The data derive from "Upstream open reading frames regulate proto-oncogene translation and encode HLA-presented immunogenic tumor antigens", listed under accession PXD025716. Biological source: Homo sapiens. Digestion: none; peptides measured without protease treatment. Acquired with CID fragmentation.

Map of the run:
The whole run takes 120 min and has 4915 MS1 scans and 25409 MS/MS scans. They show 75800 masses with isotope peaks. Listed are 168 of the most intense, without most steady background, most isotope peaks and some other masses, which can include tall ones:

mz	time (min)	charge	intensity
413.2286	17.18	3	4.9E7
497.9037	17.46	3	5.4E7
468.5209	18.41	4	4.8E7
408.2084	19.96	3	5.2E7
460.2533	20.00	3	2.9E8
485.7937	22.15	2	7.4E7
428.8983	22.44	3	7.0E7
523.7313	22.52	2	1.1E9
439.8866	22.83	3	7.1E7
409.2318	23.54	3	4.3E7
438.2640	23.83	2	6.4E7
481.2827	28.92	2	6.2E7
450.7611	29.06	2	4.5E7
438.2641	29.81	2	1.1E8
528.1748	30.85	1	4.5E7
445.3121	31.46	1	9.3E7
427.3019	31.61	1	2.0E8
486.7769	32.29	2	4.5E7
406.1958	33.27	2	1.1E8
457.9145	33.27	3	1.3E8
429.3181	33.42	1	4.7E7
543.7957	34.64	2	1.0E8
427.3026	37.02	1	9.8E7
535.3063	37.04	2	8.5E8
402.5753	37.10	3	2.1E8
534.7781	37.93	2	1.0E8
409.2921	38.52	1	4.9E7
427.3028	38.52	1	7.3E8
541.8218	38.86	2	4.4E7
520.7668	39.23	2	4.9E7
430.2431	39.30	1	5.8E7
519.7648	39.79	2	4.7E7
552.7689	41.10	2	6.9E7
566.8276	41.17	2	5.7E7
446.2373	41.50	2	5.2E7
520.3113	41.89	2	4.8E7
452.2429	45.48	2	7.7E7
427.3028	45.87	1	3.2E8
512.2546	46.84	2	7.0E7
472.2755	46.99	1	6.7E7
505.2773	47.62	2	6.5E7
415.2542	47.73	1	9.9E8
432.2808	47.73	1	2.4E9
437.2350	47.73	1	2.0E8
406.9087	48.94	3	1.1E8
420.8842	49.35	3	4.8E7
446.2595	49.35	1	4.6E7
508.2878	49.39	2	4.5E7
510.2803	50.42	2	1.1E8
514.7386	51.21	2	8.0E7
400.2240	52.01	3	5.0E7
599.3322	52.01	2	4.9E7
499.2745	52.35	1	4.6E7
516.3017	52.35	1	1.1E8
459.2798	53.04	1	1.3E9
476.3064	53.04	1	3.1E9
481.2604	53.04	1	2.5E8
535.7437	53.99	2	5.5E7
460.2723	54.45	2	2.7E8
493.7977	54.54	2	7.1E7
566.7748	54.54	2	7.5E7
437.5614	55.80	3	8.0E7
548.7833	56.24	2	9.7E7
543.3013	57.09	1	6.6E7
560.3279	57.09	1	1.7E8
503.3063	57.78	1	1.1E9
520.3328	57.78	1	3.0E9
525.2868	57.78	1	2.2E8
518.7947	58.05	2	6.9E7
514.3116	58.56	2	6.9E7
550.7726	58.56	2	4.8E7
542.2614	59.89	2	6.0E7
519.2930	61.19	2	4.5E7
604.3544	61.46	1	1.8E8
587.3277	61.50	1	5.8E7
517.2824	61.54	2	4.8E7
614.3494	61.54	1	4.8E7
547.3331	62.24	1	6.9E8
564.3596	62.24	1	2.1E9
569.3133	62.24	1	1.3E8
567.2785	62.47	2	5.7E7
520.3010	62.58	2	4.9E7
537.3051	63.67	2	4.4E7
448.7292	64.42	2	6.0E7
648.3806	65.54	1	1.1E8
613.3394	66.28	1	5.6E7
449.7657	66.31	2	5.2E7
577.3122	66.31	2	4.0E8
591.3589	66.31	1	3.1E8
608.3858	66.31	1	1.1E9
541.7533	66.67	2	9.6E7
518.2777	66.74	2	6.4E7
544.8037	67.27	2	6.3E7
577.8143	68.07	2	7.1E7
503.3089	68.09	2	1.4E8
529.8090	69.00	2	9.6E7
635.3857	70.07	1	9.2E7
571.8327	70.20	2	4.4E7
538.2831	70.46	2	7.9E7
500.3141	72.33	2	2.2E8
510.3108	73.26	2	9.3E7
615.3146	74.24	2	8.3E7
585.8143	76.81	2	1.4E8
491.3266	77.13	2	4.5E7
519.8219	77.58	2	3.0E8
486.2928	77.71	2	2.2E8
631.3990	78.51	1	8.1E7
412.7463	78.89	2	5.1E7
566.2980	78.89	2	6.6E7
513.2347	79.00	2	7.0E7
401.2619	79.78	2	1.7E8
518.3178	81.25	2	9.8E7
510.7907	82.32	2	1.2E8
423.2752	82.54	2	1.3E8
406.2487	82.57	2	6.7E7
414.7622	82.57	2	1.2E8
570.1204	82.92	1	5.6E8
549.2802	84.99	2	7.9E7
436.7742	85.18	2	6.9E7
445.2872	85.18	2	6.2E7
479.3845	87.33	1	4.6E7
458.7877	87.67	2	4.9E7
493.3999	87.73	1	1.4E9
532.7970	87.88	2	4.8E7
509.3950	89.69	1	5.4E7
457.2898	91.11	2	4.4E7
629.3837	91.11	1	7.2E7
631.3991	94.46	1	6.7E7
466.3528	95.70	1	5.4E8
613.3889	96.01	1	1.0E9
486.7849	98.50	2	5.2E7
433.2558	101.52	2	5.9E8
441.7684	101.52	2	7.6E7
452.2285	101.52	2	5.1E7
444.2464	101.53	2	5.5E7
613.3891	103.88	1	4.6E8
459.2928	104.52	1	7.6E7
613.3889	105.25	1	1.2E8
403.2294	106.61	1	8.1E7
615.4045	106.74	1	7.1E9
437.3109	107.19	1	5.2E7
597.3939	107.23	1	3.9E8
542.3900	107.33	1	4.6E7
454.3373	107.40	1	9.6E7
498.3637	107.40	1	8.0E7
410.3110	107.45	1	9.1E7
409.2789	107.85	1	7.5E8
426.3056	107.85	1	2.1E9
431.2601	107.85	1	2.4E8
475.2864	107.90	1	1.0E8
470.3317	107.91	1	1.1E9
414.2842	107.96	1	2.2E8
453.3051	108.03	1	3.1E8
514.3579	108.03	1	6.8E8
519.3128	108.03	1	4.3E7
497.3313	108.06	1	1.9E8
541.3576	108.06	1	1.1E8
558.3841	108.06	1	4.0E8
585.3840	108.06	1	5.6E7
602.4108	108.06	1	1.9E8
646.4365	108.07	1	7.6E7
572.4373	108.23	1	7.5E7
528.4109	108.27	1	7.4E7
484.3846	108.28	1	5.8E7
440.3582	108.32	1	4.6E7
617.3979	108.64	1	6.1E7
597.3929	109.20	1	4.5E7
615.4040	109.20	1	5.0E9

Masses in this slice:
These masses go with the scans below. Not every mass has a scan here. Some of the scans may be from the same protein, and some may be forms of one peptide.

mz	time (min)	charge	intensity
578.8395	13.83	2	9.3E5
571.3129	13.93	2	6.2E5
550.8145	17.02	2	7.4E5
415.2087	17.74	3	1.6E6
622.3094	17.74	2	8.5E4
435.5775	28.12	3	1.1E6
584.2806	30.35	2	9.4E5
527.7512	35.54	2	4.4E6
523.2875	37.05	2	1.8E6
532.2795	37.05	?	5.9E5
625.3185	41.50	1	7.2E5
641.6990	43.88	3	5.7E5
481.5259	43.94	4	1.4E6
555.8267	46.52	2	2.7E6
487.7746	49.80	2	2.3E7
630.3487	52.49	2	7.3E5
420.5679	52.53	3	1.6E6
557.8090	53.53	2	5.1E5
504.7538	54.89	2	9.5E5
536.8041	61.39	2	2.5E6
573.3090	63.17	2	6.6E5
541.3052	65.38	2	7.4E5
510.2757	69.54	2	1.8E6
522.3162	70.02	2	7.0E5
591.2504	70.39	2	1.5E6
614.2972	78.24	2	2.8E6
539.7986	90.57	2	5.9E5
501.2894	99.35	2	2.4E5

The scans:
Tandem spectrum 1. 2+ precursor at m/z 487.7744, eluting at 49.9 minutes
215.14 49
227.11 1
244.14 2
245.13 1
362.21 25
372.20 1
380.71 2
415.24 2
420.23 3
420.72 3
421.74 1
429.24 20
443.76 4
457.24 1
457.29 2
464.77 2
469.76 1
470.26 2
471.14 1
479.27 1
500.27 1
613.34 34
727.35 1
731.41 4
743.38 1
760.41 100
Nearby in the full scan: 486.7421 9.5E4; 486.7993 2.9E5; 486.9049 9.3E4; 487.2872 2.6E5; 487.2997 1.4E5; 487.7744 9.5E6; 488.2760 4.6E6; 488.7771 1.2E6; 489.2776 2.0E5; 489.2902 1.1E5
Fragment assignments:
215.14  y2 +PV
362.21  y3 +F
731.41  y7
244.14  b2 +SR
372.20  b4 +AG
613.34  b6 +LQ
760.41  b7 +F
380.71  b7(2+)
429.24  b8(2+) +P
227.11  b2-NH3
743.38  b7-NH3
420.23  b8-H2O(2+)
420.72  b8-NH3(2+)
479.27  parent-NH3(2+)
245.13  internal-FP
Sequences that fit:
- SRAGLQFPV, 99%
Protein: Histone H2A type 1-D (H2AC7, P20671) (or a close relative)

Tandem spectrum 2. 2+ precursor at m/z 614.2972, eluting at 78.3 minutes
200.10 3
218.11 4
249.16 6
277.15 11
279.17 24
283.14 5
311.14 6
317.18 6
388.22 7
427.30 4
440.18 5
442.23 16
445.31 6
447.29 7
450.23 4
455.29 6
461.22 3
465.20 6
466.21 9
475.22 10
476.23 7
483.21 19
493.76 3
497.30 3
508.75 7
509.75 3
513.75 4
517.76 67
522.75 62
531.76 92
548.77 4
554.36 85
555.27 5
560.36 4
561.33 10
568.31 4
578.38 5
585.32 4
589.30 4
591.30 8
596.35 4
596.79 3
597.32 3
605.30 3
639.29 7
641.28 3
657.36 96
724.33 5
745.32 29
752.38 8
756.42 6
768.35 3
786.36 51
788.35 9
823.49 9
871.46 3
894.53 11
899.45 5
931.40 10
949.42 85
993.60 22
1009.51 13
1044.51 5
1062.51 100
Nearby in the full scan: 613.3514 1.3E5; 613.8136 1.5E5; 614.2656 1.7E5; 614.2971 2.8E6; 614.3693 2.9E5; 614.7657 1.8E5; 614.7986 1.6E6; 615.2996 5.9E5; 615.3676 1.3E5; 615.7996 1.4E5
Fragment assignments:
279.17  y2 +LF
442.23  y3 +Y
589.30  y4 +F
1009.51  y7 +TRY
476.23  b4
639.29  b5 +Y
786.36  b6 +F
949.42  b7 +Y
475.22  b7(2+)
1062.51  b8 +L
531.76  b8(2+)
768.35  b6-H2O
466.21  b7-H2O(2+)
522.75  b8-H2O(2+)
605.30  parent-H2O(2+)
249.16  internal-YL-CO
277.15  internal-YL
283.14  internal-YF-CO
311.14  internal-YF
Sequences that fit:
- SMTRYFYLF, 99%
Protein: Caspase-4 (CASP4, P49662) (or a close relative)

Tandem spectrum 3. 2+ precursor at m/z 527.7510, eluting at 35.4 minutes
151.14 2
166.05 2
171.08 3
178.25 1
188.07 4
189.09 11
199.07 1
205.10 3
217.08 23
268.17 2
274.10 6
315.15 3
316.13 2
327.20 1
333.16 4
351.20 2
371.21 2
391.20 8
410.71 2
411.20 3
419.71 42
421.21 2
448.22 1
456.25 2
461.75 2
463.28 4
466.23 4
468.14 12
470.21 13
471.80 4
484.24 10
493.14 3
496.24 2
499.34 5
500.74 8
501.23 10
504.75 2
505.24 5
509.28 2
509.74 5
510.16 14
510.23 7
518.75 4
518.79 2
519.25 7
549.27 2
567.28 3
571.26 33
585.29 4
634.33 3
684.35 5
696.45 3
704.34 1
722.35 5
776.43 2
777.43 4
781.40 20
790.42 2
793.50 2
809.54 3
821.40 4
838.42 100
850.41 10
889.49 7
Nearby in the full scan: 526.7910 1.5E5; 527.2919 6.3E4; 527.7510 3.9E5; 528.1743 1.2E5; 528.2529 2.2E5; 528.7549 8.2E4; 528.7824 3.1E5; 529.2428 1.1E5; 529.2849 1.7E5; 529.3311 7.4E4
Fragment assignments:
205.10  y1 +W
333.16  y2 +Q
470.21  y3 +H
571.26  y4 +T
684.35  y5 +I
781.40  y6 +P
391.20  y6(2+)
838.42  y7 +G
419.71  y7(2+)
217.08  b2 +SE
274.10  b3 +G
484.24  b5 +PI
585.29  b6 +T
722.35  b7 +H
850.41  b8 +Q
315.15  y2-H2O
316.13  y2-NH3
821.40  y7-NH3
410.71  y7-H2O(2+)
411.20  y7-NH3(2+)
199.07  b2-H2O
466.23  b5-H2O
567.28  b6-H2O
704.34  b7-H2O
189.09  a2
456.25  a5
518.75  parent-H2O(2+)
268.17  internal-GPI
Sequences that fit:
- SEGPITHQW, 99%
Protein: Integrin alpha-L (ITGAL, P20701)

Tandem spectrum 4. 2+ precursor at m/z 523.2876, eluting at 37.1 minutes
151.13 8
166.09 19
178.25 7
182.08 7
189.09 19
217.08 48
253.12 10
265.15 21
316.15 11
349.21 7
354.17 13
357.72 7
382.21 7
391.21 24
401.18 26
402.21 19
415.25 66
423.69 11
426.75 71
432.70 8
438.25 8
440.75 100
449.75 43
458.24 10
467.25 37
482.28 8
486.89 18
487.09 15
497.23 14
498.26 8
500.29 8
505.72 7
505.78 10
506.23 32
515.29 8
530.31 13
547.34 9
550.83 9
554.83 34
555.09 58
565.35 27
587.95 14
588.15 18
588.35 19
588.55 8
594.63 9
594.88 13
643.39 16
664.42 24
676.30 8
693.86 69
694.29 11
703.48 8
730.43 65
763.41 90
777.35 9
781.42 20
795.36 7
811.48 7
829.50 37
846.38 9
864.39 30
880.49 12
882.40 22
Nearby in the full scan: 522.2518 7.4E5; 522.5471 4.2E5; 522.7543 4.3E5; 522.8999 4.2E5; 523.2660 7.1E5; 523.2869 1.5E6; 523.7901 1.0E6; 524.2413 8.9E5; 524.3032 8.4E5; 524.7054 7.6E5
Fragment assignments:
166.09  y1 +F
265.15  y2 +V
402.21  y3 +H
530.31  y4 +K
643.39  y5 +L
730.43  y6 +S
829.50  y7 +V
415.25  y7(2+)
217.08  b2 +SE
316.15  b3 +V
781.42  b7
391.21  b7(2+)
880.49  b8 +V
440.75  b8(2+)
811.48  y7-H2O
498.26  b5-H2O
763.41  b7-H2O
382.21  b7-H2O(2+)
189.09  a2
Sequences that fit:
- SEVSLKHVF, 99%
Protein: Dedicator of cytokinesis protein 11 (DOCK11, Q5JSL3)

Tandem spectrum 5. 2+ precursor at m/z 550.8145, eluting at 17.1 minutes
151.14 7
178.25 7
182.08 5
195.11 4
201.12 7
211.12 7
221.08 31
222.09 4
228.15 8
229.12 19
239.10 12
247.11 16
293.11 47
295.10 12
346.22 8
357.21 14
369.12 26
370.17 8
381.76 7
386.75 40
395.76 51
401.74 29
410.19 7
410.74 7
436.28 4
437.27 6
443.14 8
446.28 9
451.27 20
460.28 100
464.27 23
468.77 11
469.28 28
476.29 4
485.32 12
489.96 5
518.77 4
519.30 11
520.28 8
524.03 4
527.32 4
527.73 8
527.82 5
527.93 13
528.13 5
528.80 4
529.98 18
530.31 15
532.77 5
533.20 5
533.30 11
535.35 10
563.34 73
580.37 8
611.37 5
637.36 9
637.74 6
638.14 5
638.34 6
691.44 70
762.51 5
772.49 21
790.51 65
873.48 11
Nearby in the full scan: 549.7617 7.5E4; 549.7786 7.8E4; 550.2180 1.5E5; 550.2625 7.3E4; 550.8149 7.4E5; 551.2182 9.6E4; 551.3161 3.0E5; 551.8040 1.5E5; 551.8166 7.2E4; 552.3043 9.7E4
Fragment assignments:
182.08  y1 +Y
410.19  y3 +VE
637.36  y5 +VK
873.48  y7 +HV
228.15  b2 +AR
464.27  b4 +HV
563.34  b5 +V
691.44  b6 +K
346.22  b6(2+)
790.51  b7 +V
395.76  b7(2+)
460.28  b8(2+) +E
293.11  y2-H2O
520.28  y4-H2O
211.12  b2-NH3
772.49  b7-H2O
386.75  b7-H2O(2+)
451.27  b8-H2O(2+)
436.28  a4
535.35  a5
762.51  a7
201.12  internal-VE-CO
229.12  internal-VE
357.21  internal-KVE
Sequences that fit:
- ARHVVKVEY, 99%
Protein: Serine/threonine-protein kinase VRK2 (VRK2, Q86Y07)

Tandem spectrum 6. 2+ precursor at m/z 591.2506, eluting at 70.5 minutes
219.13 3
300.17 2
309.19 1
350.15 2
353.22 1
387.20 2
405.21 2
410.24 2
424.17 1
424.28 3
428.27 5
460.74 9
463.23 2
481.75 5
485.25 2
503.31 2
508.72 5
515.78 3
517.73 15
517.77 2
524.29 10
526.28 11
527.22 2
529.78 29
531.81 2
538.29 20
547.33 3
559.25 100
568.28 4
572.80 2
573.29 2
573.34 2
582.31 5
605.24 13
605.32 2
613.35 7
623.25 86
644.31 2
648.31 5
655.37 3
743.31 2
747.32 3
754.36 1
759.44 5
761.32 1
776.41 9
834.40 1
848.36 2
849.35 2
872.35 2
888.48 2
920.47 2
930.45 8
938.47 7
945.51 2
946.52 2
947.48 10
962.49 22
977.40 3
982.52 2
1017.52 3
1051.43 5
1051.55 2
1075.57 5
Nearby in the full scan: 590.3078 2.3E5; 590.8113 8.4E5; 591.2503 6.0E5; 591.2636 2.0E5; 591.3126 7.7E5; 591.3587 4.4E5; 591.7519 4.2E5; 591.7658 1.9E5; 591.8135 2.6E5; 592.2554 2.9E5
Fragment assignments:
559.25  y4
747.32  y6 +GM
848.36  y7 +T
623.25  b6
849.35  b8 +PE
977.40  b9 +Q
605.24  b6-H2O
Sequences that fit:
- GEFTGMPEQW, 99%
Protein: Serine/threonine-protein kinase PAK 1 (PAK1, Q13153) (or a close relative)
Probable second peptide in the scan: KLANWYWLS (2+, m/z 590.81): y2 219.13, y3 405.21, y4 568.28, b5 613.35, y5 754.36, b6 776.41, b7 962.49, b8 1075.57

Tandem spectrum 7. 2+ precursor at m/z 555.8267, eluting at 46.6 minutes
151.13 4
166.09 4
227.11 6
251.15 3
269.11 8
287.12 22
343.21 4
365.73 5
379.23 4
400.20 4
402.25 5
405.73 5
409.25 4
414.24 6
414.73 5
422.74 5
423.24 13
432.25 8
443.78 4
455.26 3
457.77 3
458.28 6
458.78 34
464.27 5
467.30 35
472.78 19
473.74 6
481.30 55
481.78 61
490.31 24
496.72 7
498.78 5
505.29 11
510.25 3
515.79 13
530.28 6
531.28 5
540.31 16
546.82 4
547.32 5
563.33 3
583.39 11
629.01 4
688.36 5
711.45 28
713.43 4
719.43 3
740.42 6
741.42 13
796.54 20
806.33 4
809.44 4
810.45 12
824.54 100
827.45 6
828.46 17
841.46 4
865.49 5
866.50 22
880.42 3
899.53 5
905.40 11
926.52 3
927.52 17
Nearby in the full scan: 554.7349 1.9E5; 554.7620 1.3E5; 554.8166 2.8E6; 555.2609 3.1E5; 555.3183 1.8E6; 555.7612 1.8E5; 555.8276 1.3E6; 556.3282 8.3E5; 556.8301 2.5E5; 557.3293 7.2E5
Fragment assignments:
287.12  y2 +HM
400.20  y3 +I
740.42  y6 +VIQ
841.46  y7 +T
583.39  b5
711.45  b6 +Q
824.54  b7 +I
481.30  b8(2+) +H
269.11  y2-H2O
510.25  y4-H2O
796.54  a7
546.82  parent-H2O(2+)
547.32  parent-NH3(2+)
Sequences that fit:
- IRTVIQIHM, 99%
Protein: ATP-dependent RNA helicase DHX15 (DHX15, O43143)

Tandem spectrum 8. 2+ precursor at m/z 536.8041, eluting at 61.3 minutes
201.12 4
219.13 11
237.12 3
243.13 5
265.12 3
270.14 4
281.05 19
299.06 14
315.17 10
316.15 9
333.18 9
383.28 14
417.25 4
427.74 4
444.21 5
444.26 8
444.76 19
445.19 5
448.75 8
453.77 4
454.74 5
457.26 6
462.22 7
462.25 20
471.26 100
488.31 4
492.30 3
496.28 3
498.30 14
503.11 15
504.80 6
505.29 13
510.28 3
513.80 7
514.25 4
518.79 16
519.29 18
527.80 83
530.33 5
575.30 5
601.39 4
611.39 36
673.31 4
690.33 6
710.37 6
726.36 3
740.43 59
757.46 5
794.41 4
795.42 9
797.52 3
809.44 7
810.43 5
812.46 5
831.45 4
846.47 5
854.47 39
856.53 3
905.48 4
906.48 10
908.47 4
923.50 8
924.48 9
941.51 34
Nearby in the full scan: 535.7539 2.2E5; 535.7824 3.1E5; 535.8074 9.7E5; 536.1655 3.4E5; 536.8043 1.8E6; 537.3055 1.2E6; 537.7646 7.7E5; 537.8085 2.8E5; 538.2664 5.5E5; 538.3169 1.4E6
Fragment assignments:
219.13  y2 +SL
333.18  y3 +N
462.22  y4 +E
575.30  y5 +L
690.33  y6 +D
383.28  b3 +RLL
498.30  b4 +D
611.39  b5 +L
740.43  b6 +E
854.47  b7 +N
427.74  b7(2+)
941.51  b8 +S
471.26  b8(2+)
201.12  y2-H2O
315.17  y3-H2O
316.15  y3-NH3
444.21  y4-H2O
445.19  y4-NH3
673.31  y6-NH3
923.50  b8-H2O
924.48  b8-NH3
462.25  b8-H2O(2+)
527.80  parent-H2O(2+)
243.13  internal-LE
Sequences that fit:
- RLLDLENSL, 99%
Protein: PX domain-containing protein kinase-like protein (PXK, Q7Z7A4)

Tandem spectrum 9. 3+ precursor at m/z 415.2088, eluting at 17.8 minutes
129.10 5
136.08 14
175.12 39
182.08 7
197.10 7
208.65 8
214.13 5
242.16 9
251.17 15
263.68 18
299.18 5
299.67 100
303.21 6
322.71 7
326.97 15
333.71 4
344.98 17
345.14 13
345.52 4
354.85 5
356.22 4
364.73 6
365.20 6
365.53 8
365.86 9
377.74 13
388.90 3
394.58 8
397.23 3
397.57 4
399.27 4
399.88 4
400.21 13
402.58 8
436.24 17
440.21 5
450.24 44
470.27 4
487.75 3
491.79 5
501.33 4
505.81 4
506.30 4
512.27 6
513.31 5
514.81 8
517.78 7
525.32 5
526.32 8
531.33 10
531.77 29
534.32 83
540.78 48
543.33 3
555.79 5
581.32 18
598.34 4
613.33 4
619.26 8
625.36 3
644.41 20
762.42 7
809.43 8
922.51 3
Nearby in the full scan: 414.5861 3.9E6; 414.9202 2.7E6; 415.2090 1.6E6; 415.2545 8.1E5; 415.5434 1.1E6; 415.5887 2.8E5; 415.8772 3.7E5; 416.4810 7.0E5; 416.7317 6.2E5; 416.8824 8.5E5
Fragment assignments:
182.08  y1 +Y
345.14  y2 +Y
619.26  y4 +HH
440.21  y6(2+) +FL
365.20  b3 +ARH
512.27  b4 +F
625.36  b5 +L
762.42  b6 +H
450.24  b7(2+) +H
531.77  b8(2+) +Y
136.08  immonium Y
Sequences that fit:
- ARHFLHHYY, 99%
Protein: Synaptic plasticity regulator PANTS (C22orf39, Q6P5X5)

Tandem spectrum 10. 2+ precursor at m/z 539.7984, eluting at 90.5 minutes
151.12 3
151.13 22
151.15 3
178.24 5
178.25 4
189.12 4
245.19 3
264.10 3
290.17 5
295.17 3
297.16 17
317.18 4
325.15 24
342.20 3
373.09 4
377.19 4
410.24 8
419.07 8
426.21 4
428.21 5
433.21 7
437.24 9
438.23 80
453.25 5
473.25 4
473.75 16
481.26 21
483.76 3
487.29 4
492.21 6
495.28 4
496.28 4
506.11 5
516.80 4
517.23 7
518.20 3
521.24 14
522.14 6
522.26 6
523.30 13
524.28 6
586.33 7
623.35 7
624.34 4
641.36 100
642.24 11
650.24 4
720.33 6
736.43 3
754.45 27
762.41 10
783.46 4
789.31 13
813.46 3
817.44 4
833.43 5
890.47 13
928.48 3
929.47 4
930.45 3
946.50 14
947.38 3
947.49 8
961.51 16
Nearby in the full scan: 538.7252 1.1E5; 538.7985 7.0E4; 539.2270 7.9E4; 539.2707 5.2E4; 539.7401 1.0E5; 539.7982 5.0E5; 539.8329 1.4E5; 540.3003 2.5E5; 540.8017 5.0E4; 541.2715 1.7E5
Fragment assignments:
189.12  y2 +AV
317.18  y3 +Q
641.36  y6 +PNI
754.45  y7 +L
325.15  b4
438.23  b5 +L
762.41  b8 +PNI
890.47  b9 +Q
961.51  b10 +A
297.16  a4
410.24  a5
453.25  internal-PNIQ
524.28  internal-PNIQA
Sequences that fit:
- [-17.0265]-QGGVLPNIQAV, 99%
Protein: Histone H2A type 1-D (H2AC7, P20671) (or a close relative)

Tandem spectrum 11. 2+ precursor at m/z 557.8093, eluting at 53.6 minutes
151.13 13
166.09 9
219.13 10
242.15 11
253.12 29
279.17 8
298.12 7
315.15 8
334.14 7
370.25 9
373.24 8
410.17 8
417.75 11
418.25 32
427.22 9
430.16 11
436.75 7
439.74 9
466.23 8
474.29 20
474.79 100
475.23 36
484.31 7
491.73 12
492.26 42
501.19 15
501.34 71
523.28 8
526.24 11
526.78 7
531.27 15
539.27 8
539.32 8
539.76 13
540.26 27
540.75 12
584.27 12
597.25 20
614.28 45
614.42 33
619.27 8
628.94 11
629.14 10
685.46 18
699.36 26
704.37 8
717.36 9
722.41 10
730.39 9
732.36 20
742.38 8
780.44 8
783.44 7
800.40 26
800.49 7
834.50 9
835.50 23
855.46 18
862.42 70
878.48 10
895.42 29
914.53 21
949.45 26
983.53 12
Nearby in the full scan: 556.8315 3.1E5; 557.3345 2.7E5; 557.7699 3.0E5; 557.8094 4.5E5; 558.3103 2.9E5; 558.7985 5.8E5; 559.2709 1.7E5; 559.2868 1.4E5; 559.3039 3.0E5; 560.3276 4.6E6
Fragment assignments:
373.24  y3 +LQL
501.34  y4 +K
614.42  y5 +I
685.46  y6 +A
800.49  y7 +D
914.53  y8 +N
430.16  b4
501.19  b5 +A
614.28  b6 +I
742.38  b7 +K
855.46  b8 +L
983.53  b9 +Q
492.26  b9(2+)
242.15  y2-H2O
484.31  y4-NH3
597.25  b6-NH3
370.25  internal-KLQ
Sequences that fit:
- AENDAIKLQL, 99%
Protein: Rap1 GTPase-GDP dissociation stimulator 1 (RAP1GDS1, P52306)

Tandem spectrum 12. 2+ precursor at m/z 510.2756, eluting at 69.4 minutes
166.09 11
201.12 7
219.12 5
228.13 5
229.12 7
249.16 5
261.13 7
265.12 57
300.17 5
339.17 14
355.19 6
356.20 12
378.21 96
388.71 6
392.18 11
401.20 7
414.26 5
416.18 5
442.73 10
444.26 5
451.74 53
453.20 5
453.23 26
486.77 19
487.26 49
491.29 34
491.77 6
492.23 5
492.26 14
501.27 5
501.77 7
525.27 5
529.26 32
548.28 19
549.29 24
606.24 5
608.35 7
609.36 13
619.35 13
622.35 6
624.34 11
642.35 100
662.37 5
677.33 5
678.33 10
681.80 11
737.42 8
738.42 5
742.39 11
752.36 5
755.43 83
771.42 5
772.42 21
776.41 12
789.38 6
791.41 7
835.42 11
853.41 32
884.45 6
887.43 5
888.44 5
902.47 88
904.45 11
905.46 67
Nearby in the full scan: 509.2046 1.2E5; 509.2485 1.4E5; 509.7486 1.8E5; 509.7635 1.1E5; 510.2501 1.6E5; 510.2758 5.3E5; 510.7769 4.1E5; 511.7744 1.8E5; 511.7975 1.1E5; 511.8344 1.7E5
Fragment assignments:
265.12  y2 +M[+15.9949]V
378.21  y3 +L
491.29  y4 +I
619.35  y5 +Q
835.42  y7 +SE
401.20  b4
529.26  b5 +Q
642.35  b6 +I
755.43  b7 +L
902.47  b8 +M[+15.9949]
201.12  y2-CH4SO
771.42  y7-CH4SO
624.34  b6-H2O
737.42  b7-H2O
884.45  b8-H2O
501.27  parent-H2O(2+)
261.13  internal-LM[+15.9949]
Sequences that fit:
- ALSEQILM[+15.9949]V, 99%
Protein: Nuclear receptor-interacting protein 1 (NRIP1, P48552)

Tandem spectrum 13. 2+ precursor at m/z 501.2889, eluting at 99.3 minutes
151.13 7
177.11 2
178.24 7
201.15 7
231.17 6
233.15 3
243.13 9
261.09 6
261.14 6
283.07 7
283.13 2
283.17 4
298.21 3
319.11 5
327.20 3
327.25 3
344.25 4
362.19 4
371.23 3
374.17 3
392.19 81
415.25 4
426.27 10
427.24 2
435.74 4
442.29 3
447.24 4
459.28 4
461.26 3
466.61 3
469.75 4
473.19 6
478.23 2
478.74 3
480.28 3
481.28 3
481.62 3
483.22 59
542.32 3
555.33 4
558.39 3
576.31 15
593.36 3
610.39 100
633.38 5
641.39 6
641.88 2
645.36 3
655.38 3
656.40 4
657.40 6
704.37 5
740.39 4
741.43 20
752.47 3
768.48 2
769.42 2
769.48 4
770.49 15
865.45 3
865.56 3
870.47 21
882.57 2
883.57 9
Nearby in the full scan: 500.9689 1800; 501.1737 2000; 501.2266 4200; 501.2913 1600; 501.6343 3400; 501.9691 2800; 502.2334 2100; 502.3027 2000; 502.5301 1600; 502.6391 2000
Fragment assignments:
261.14  y2 +EL
392.19  y3 +M
576.31  y5 +AL
704.37  y6 +Q
298.21  b3 +ALL
426.27  b4 +Q
610.39  b6 +AL
741.43  b7 +M
870.47  b8 +E
243.13  y2-H2O
374.17  y3-H2O
480.28  b5-NH3
593.36  b6-NH3
261.09  internal-ME
Sequences that fit:
- ALLQALMEL, 99%
Protein: Protein HGH1 homolog (HGH1, Q9BTY7)
Probable second peptide in the scan: SILQTLILV (2+, m/z 500.33): y2 231.17, y3 344.25, y5 558.39, b6 656.40, b7 769.48, b8 882.57

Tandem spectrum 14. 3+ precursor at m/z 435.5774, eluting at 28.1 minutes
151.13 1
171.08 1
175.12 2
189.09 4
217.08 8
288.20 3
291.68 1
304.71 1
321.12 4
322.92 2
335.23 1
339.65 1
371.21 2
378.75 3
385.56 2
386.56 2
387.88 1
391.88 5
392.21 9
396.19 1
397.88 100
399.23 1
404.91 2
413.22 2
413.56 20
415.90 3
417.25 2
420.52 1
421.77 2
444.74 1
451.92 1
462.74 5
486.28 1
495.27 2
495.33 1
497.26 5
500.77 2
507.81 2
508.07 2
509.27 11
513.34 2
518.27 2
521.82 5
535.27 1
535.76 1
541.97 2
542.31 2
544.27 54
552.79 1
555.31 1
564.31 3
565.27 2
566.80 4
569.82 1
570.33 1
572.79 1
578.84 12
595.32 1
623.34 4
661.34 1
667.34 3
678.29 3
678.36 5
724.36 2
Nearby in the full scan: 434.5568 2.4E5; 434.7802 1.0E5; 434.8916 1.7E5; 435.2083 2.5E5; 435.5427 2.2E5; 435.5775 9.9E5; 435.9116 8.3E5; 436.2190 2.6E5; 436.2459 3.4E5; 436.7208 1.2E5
Fragment assignments:
288.20  y2 +RL
417.25  y3 +E
564.31  y4 +F
678.36  y5 +N
371.21  b6(2+)
444.74  b7(2+) +F
509.27  b8(2+) +E
399.23  y3-H2O
661.34  y5-NH3
497.26  b4-NH3
Sequences that fit:
- RRNSINFERL, 90%
Protein: Cyclin-G1 (CCNG1, P51959)

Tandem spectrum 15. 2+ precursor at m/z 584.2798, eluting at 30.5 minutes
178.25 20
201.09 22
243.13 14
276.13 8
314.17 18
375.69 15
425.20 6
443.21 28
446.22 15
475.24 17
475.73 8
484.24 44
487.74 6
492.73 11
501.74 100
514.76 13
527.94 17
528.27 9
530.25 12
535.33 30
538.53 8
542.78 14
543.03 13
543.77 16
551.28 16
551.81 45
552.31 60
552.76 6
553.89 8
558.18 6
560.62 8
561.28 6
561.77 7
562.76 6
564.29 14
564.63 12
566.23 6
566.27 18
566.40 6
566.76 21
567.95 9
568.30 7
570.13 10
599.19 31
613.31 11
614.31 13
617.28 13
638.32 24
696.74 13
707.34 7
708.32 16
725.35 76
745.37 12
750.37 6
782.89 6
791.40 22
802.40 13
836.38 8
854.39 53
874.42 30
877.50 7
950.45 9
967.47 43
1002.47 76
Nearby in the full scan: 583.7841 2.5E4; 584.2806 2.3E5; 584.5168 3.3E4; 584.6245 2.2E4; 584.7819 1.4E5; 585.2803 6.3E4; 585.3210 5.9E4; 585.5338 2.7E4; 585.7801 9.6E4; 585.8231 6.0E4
Fragment assignments:
551.28  y4
638.32  y5 +S
725.35  y6 +S
854.39  y7 +E
967.47  y8 +L
484.24  y8(2+)
201.09  b2 +AE
314.17  b3 +L
443.21  b4 +E
530.25  b5 +S
617.28  b6 +S
745.37  b7 +K
874.42  b8 +E
1002.47  b9 +Q
501.74  b9(2+)
276.13  y2-H2O
707.34  y6-H2O
708.32  y6-NH3
836.38  y7-H2O
950.45  y8-NH3
475.24  y8-H2O(2+)
475.73  y8-NH3(2+)
425.20  b4-H2O
492.73  b9-H2O(2+)
243.13  internal-EL
Sequences that fit:
- AELESSKEQF, 99%
Protein: Rap1 GTPase-GDP dissociation stimulator 1 (RAP1GDS1, P52306)

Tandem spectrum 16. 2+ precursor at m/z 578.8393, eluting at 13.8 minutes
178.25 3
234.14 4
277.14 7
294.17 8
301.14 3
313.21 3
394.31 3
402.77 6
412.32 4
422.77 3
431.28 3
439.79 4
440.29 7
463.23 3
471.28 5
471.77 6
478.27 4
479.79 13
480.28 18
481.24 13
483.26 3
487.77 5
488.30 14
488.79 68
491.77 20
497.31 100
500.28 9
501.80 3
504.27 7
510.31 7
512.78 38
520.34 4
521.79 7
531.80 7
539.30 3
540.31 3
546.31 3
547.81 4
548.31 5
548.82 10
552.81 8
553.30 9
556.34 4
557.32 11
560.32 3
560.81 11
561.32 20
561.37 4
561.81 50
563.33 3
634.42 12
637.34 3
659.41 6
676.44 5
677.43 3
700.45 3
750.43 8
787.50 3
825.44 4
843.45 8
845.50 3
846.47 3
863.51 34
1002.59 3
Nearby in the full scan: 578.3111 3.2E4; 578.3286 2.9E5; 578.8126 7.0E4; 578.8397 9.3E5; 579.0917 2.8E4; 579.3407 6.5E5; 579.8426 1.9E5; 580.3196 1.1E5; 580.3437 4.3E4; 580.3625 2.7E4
Fragment assignments:
481.24  y4
637.34  y5 +R
750.43  y6 +L
863.51  y7 +L
510.31  y8(2+) +R
294.17  b2 +HR
520.34  b4 +LL
676.44  b5 +R
402.77  b6(2+) +K
431.28  b7(2+) +G
488.30  b8(2+) +N
463.23  y4-H2O
1002.59  y8-NH3
501.80  y8-NH3(2+)
277.14  b2-NH3
659.41  b5-NH3
787.50  b6-NH3
422.77  b7-NH3(2+)
479.79  b8-NH3(2+)
Sequences that fit:
- HRLLRKGNY, 99%
Protein: Histone H2A type 1-D (H2AC7, P20671) (or a close relative)

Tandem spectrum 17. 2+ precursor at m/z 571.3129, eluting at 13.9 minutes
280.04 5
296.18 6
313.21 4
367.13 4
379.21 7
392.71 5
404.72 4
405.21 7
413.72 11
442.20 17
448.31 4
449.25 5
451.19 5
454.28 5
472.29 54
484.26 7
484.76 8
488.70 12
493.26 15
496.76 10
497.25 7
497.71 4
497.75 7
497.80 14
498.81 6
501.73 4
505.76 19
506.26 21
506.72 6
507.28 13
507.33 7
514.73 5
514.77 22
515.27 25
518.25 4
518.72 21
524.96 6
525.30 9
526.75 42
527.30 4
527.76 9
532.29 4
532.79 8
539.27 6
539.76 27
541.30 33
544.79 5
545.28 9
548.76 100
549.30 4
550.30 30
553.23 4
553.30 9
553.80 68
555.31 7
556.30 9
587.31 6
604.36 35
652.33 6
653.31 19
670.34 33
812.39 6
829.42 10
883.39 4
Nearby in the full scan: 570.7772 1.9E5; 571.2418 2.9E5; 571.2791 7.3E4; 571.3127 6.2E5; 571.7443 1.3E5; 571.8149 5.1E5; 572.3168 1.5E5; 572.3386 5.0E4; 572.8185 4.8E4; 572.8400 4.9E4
Fragment assignments:
472.29  y4
587.31  y5 +D
829.42  y7 +NQ
493.26  y8(2+) +R
313.21  b2 +RR
555.31  b4 +NQ
670.34  b5 +D
413.72  b6(2+) +R
505.76  b8(2+) +PS
454.28  y4-H2O
812.39  y7-NH3
484.26  y8-H2O(2+)
296.18  b2-NH3
652.33  b5-H2O
653.31  b5-NH3
404.72  b6-H2O(2+)
405.21  b6-NH3(2+)
496.76  b8-H2O(2+)
497.25  b8-NH3(2+)
484.76  y8-H2O(2+) iso1
497.75  b8-NH3(2+) iso1
Sequences that fit:
- RRNQDRPSL, 99%
Protein: Ceramide synthase 2 (CERS2, Q96G23)

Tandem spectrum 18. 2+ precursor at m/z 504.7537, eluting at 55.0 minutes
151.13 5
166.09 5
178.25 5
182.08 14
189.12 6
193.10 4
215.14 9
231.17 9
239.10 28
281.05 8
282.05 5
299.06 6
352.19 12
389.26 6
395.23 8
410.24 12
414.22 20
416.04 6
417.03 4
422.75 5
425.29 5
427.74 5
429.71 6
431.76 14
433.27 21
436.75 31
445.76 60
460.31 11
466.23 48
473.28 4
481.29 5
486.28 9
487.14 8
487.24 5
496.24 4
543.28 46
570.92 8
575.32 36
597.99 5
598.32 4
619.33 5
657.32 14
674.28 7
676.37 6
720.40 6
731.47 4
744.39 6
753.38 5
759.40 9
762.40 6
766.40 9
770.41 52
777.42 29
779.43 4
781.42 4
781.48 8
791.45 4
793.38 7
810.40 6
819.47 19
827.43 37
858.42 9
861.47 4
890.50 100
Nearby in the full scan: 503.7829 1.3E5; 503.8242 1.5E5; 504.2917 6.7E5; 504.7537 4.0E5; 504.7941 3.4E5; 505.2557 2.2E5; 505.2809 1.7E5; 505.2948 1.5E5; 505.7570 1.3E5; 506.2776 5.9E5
Fragment assignments:
182.08  y1 +Y
239.10  y2 +G
352.19  y3 +I
466.23  y4 +N
543.28  b5
657.32  b6 +N
770.41  b7 +I
827.43  b8 +G
753.38  b7-NH3
810.40  b8-NH3
496.24  parent-NH3(2+)
Sequences that fit:
- QETAINIGY, 99%
Protein: Probable phospholipid-transporting ATPase IM (ATP8B4, Q8TF62) (or a close relative)

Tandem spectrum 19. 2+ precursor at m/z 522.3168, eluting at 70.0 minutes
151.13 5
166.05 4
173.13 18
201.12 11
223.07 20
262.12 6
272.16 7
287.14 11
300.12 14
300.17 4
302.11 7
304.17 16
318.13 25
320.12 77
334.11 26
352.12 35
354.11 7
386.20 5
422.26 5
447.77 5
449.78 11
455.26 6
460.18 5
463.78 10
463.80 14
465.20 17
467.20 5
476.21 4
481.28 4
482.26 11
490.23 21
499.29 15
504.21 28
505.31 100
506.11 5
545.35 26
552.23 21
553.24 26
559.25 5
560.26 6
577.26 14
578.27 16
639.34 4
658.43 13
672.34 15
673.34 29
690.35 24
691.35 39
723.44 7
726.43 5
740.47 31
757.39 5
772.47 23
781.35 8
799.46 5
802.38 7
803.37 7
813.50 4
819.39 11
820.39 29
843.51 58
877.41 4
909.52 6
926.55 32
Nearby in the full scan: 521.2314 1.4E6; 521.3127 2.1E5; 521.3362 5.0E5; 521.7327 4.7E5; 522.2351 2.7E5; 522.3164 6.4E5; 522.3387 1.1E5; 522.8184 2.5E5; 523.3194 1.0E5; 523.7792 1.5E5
Fragment assignments:
304.17  y2 +WV
545.35  y4 +KI
658.43  y5 +I
772.47  y6 +N
843.51  y7 +A
422.26  y7(2+)
201.12  b2 +SL
272.16  b3 +A
386.20  b4 +N
499.29  b5 +I
740.47  b7 +KI
926.55  b8 +W
463.78  b8(2+)
481.28  b5-H2O
482.26  b5-NH3
723.44  b7-NH3
909.52  b8-NH3
455.26  b8-NH3(2+)
173.13  a2
Sequences that fit:
- SLANIKIWV, 99%
Protein: Probable phospholipid-transporting ATPase IM (ATP8B4, Q8TF62)
Probable second peptide in the scan: NFDLSIEGM[+15.9949] (2+, m/z 521.23): y1 166.05, y2 223.07, b2 262.12, y3 352.12, y4 465.20, b4 490.23, y5 552.23, b5 577.26, b6 690.35, b7 819.39

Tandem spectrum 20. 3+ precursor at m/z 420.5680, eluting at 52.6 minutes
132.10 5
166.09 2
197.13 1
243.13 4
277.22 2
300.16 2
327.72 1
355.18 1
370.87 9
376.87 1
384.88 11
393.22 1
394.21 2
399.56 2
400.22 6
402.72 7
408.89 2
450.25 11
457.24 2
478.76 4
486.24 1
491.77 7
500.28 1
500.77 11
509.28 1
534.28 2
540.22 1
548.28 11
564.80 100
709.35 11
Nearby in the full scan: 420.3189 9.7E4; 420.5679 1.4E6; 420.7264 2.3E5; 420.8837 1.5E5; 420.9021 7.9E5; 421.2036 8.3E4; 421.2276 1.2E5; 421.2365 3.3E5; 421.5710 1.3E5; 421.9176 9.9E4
Fragment assignments:
132.10  y1 +L
450.25  b6(2+)
500.77  b7(2+) +T
564.80  b8(2+) +Q
243.13  y2-NH3
491.77  b7-H2O(2+)
Sequences that fit:
- RRYFYLTQL, 90%
Protein: Dedicator of cytokinesis protein 11 (DOCK11, Q5JSL3)

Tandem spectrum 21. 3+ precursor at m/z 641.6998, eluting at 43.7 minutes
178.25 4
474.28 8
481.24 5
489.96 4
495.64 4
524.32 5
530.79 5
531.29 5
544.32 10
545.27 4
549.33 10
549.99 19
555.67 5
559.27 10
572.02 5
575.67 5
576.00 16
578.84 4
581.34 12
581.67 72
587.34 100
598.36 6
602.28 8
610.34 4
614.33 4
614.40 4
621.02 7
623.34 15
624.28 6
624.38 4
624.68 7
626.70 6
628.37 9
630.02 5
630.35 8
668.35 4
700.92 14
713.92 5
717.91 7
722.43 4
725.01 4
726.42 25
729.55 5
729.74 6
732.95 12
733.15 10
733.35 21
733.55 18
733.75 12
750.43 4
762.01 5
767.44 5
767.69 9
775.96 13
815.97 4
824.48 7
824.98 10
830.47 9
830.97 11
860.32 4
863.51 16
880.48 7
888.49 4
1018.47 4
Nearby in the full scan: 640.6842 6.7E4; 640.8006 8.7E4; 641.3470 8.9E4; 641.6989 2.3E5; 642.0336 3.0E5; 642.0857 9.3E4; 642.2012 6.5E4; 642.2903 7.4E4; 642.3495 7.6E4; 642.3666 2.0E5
Compared with scan 16, the neutral mass is about 766.41 Da heavier. The peaks in common include that scan's y4, y6 and y7.
Fragment assignments:
481.24  y4
750.43  y6 +LR
863.51  y7 +L
578.84  y9(2+) +HR
628.37  y10(2+) +V
555.67  y14(3+)
668.35  b6
530.79  b9(2+) +VHR
726.42  y12-NH3(2+)
775.96  y13-NH3(2+)
824.48  y14-NH3(2+)
531.29  b9(2+) iso1
824.98  y14-NH3(2+) iso1
Sequences that fit:
- [-17.0265]-QFPVGRVHRLLRKGNY, 90%
Protein: Histone H2A type 1-D (H2AC7, P20671) (or a close relative)

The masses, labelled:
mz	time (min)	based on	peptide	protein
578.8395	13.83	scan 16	HRLLRKGNY	H2AC7 (or a close relative)
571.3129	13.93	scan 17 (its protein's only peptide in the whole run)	RRNQDRPSL	CERS2 (rests on one peptide)
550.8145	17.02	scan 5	ARHVVKVEY	VRK2
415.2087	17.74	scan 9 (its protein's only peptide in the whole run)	ARHFLHHYY	C22orf39 (rests on one peptide)
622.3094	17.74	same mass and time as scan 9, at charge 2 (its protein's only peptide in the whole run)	ARHFLHHYY	C22orf39 (rests on one peptide)
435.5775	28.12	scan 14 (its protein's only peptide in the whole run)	RRNSINFERL	CCNG1 (rests on one peptide)
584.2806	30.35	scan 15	AELESSKEQF	RAP1GDS1
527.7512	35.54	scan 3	SEGPITHQW	ITGAL
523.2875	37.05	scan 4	SEVSLKHVF	DOCK11
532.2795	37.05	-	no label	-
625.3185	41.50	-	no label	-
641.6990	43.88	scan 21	[-17.0265]-QFPVGRVHRLLRKGNY	H2AC7 (or a close relative)
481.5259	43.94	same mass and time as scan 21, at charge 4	[-17.0265]-QFPVGRVHRLLRKGNY	H2AC7 (or a close relative)
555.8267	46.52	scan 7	IRTVIQIHM	DHX15
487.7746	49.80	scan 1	SRAGLQFPV	H2AC7 (or a close relative)
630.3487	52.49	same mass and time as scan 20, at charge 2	RRYFYLTQL	DOCK11
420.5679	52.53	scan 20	RRYFYLTQL	DOCK11
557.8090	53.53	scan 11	AENDAIKLQL	RAP1GDS1
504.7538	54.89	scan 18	QETAINIGY	ATP8B4 (or a close relative)
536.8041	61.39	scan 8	RLLDLENSL	PXK
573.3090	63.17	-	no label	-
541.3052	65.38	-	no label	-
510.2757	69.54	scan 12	ALSEQILM[+15.9949]V	NRIP1
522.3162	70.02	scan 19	SLANIKIWV	ATP8B4
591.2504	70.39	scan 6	GEFTGMPEQW	PAK1 (or a close relative)
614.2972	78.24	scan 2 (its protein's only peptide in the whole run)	SMTRYFYLF	CASP4 (or a close relative) (rests on one peptide)
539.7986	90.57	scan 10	[-17.0265]-QGGVLPNIQAV	H2AC7 (or a close relative)
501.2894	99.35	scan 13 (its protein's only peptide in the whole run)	ALLQALMEL	HGH1 (rests on one peptide)

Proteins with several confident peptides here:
- Scans 1, 10, 16 and 21: 4 peptides of Histone H2A type 1-D (H2AC7, P20671). These scans cover residues 20-40 and 105-115 of its 130 residues. Each could also come from a close relative.
- Scans 4 and 20: 2 peptides of Dedicator of cytokinesis protein 11 (DOCK11, Q5JSL3). These scans cover residues 190-198 and 1449-1457 of its 2073 residues.
- Scans 11 and 15: 2 peptides of Rap1 GTPase-GDP dissociation stimulator 1 (RAP1GDS1, P52306). These scans cover residues 210-219 and 252-261 of its 607 residues.
- Scans 18 and 19: 2 peptides of Probable phospholipid-transporting ATPase IM (ATP8B4, Q8TF62). These scans cover residues 664-672 and 678-686 of its 1192 residues. 1 of the peptides could also come from a close relative.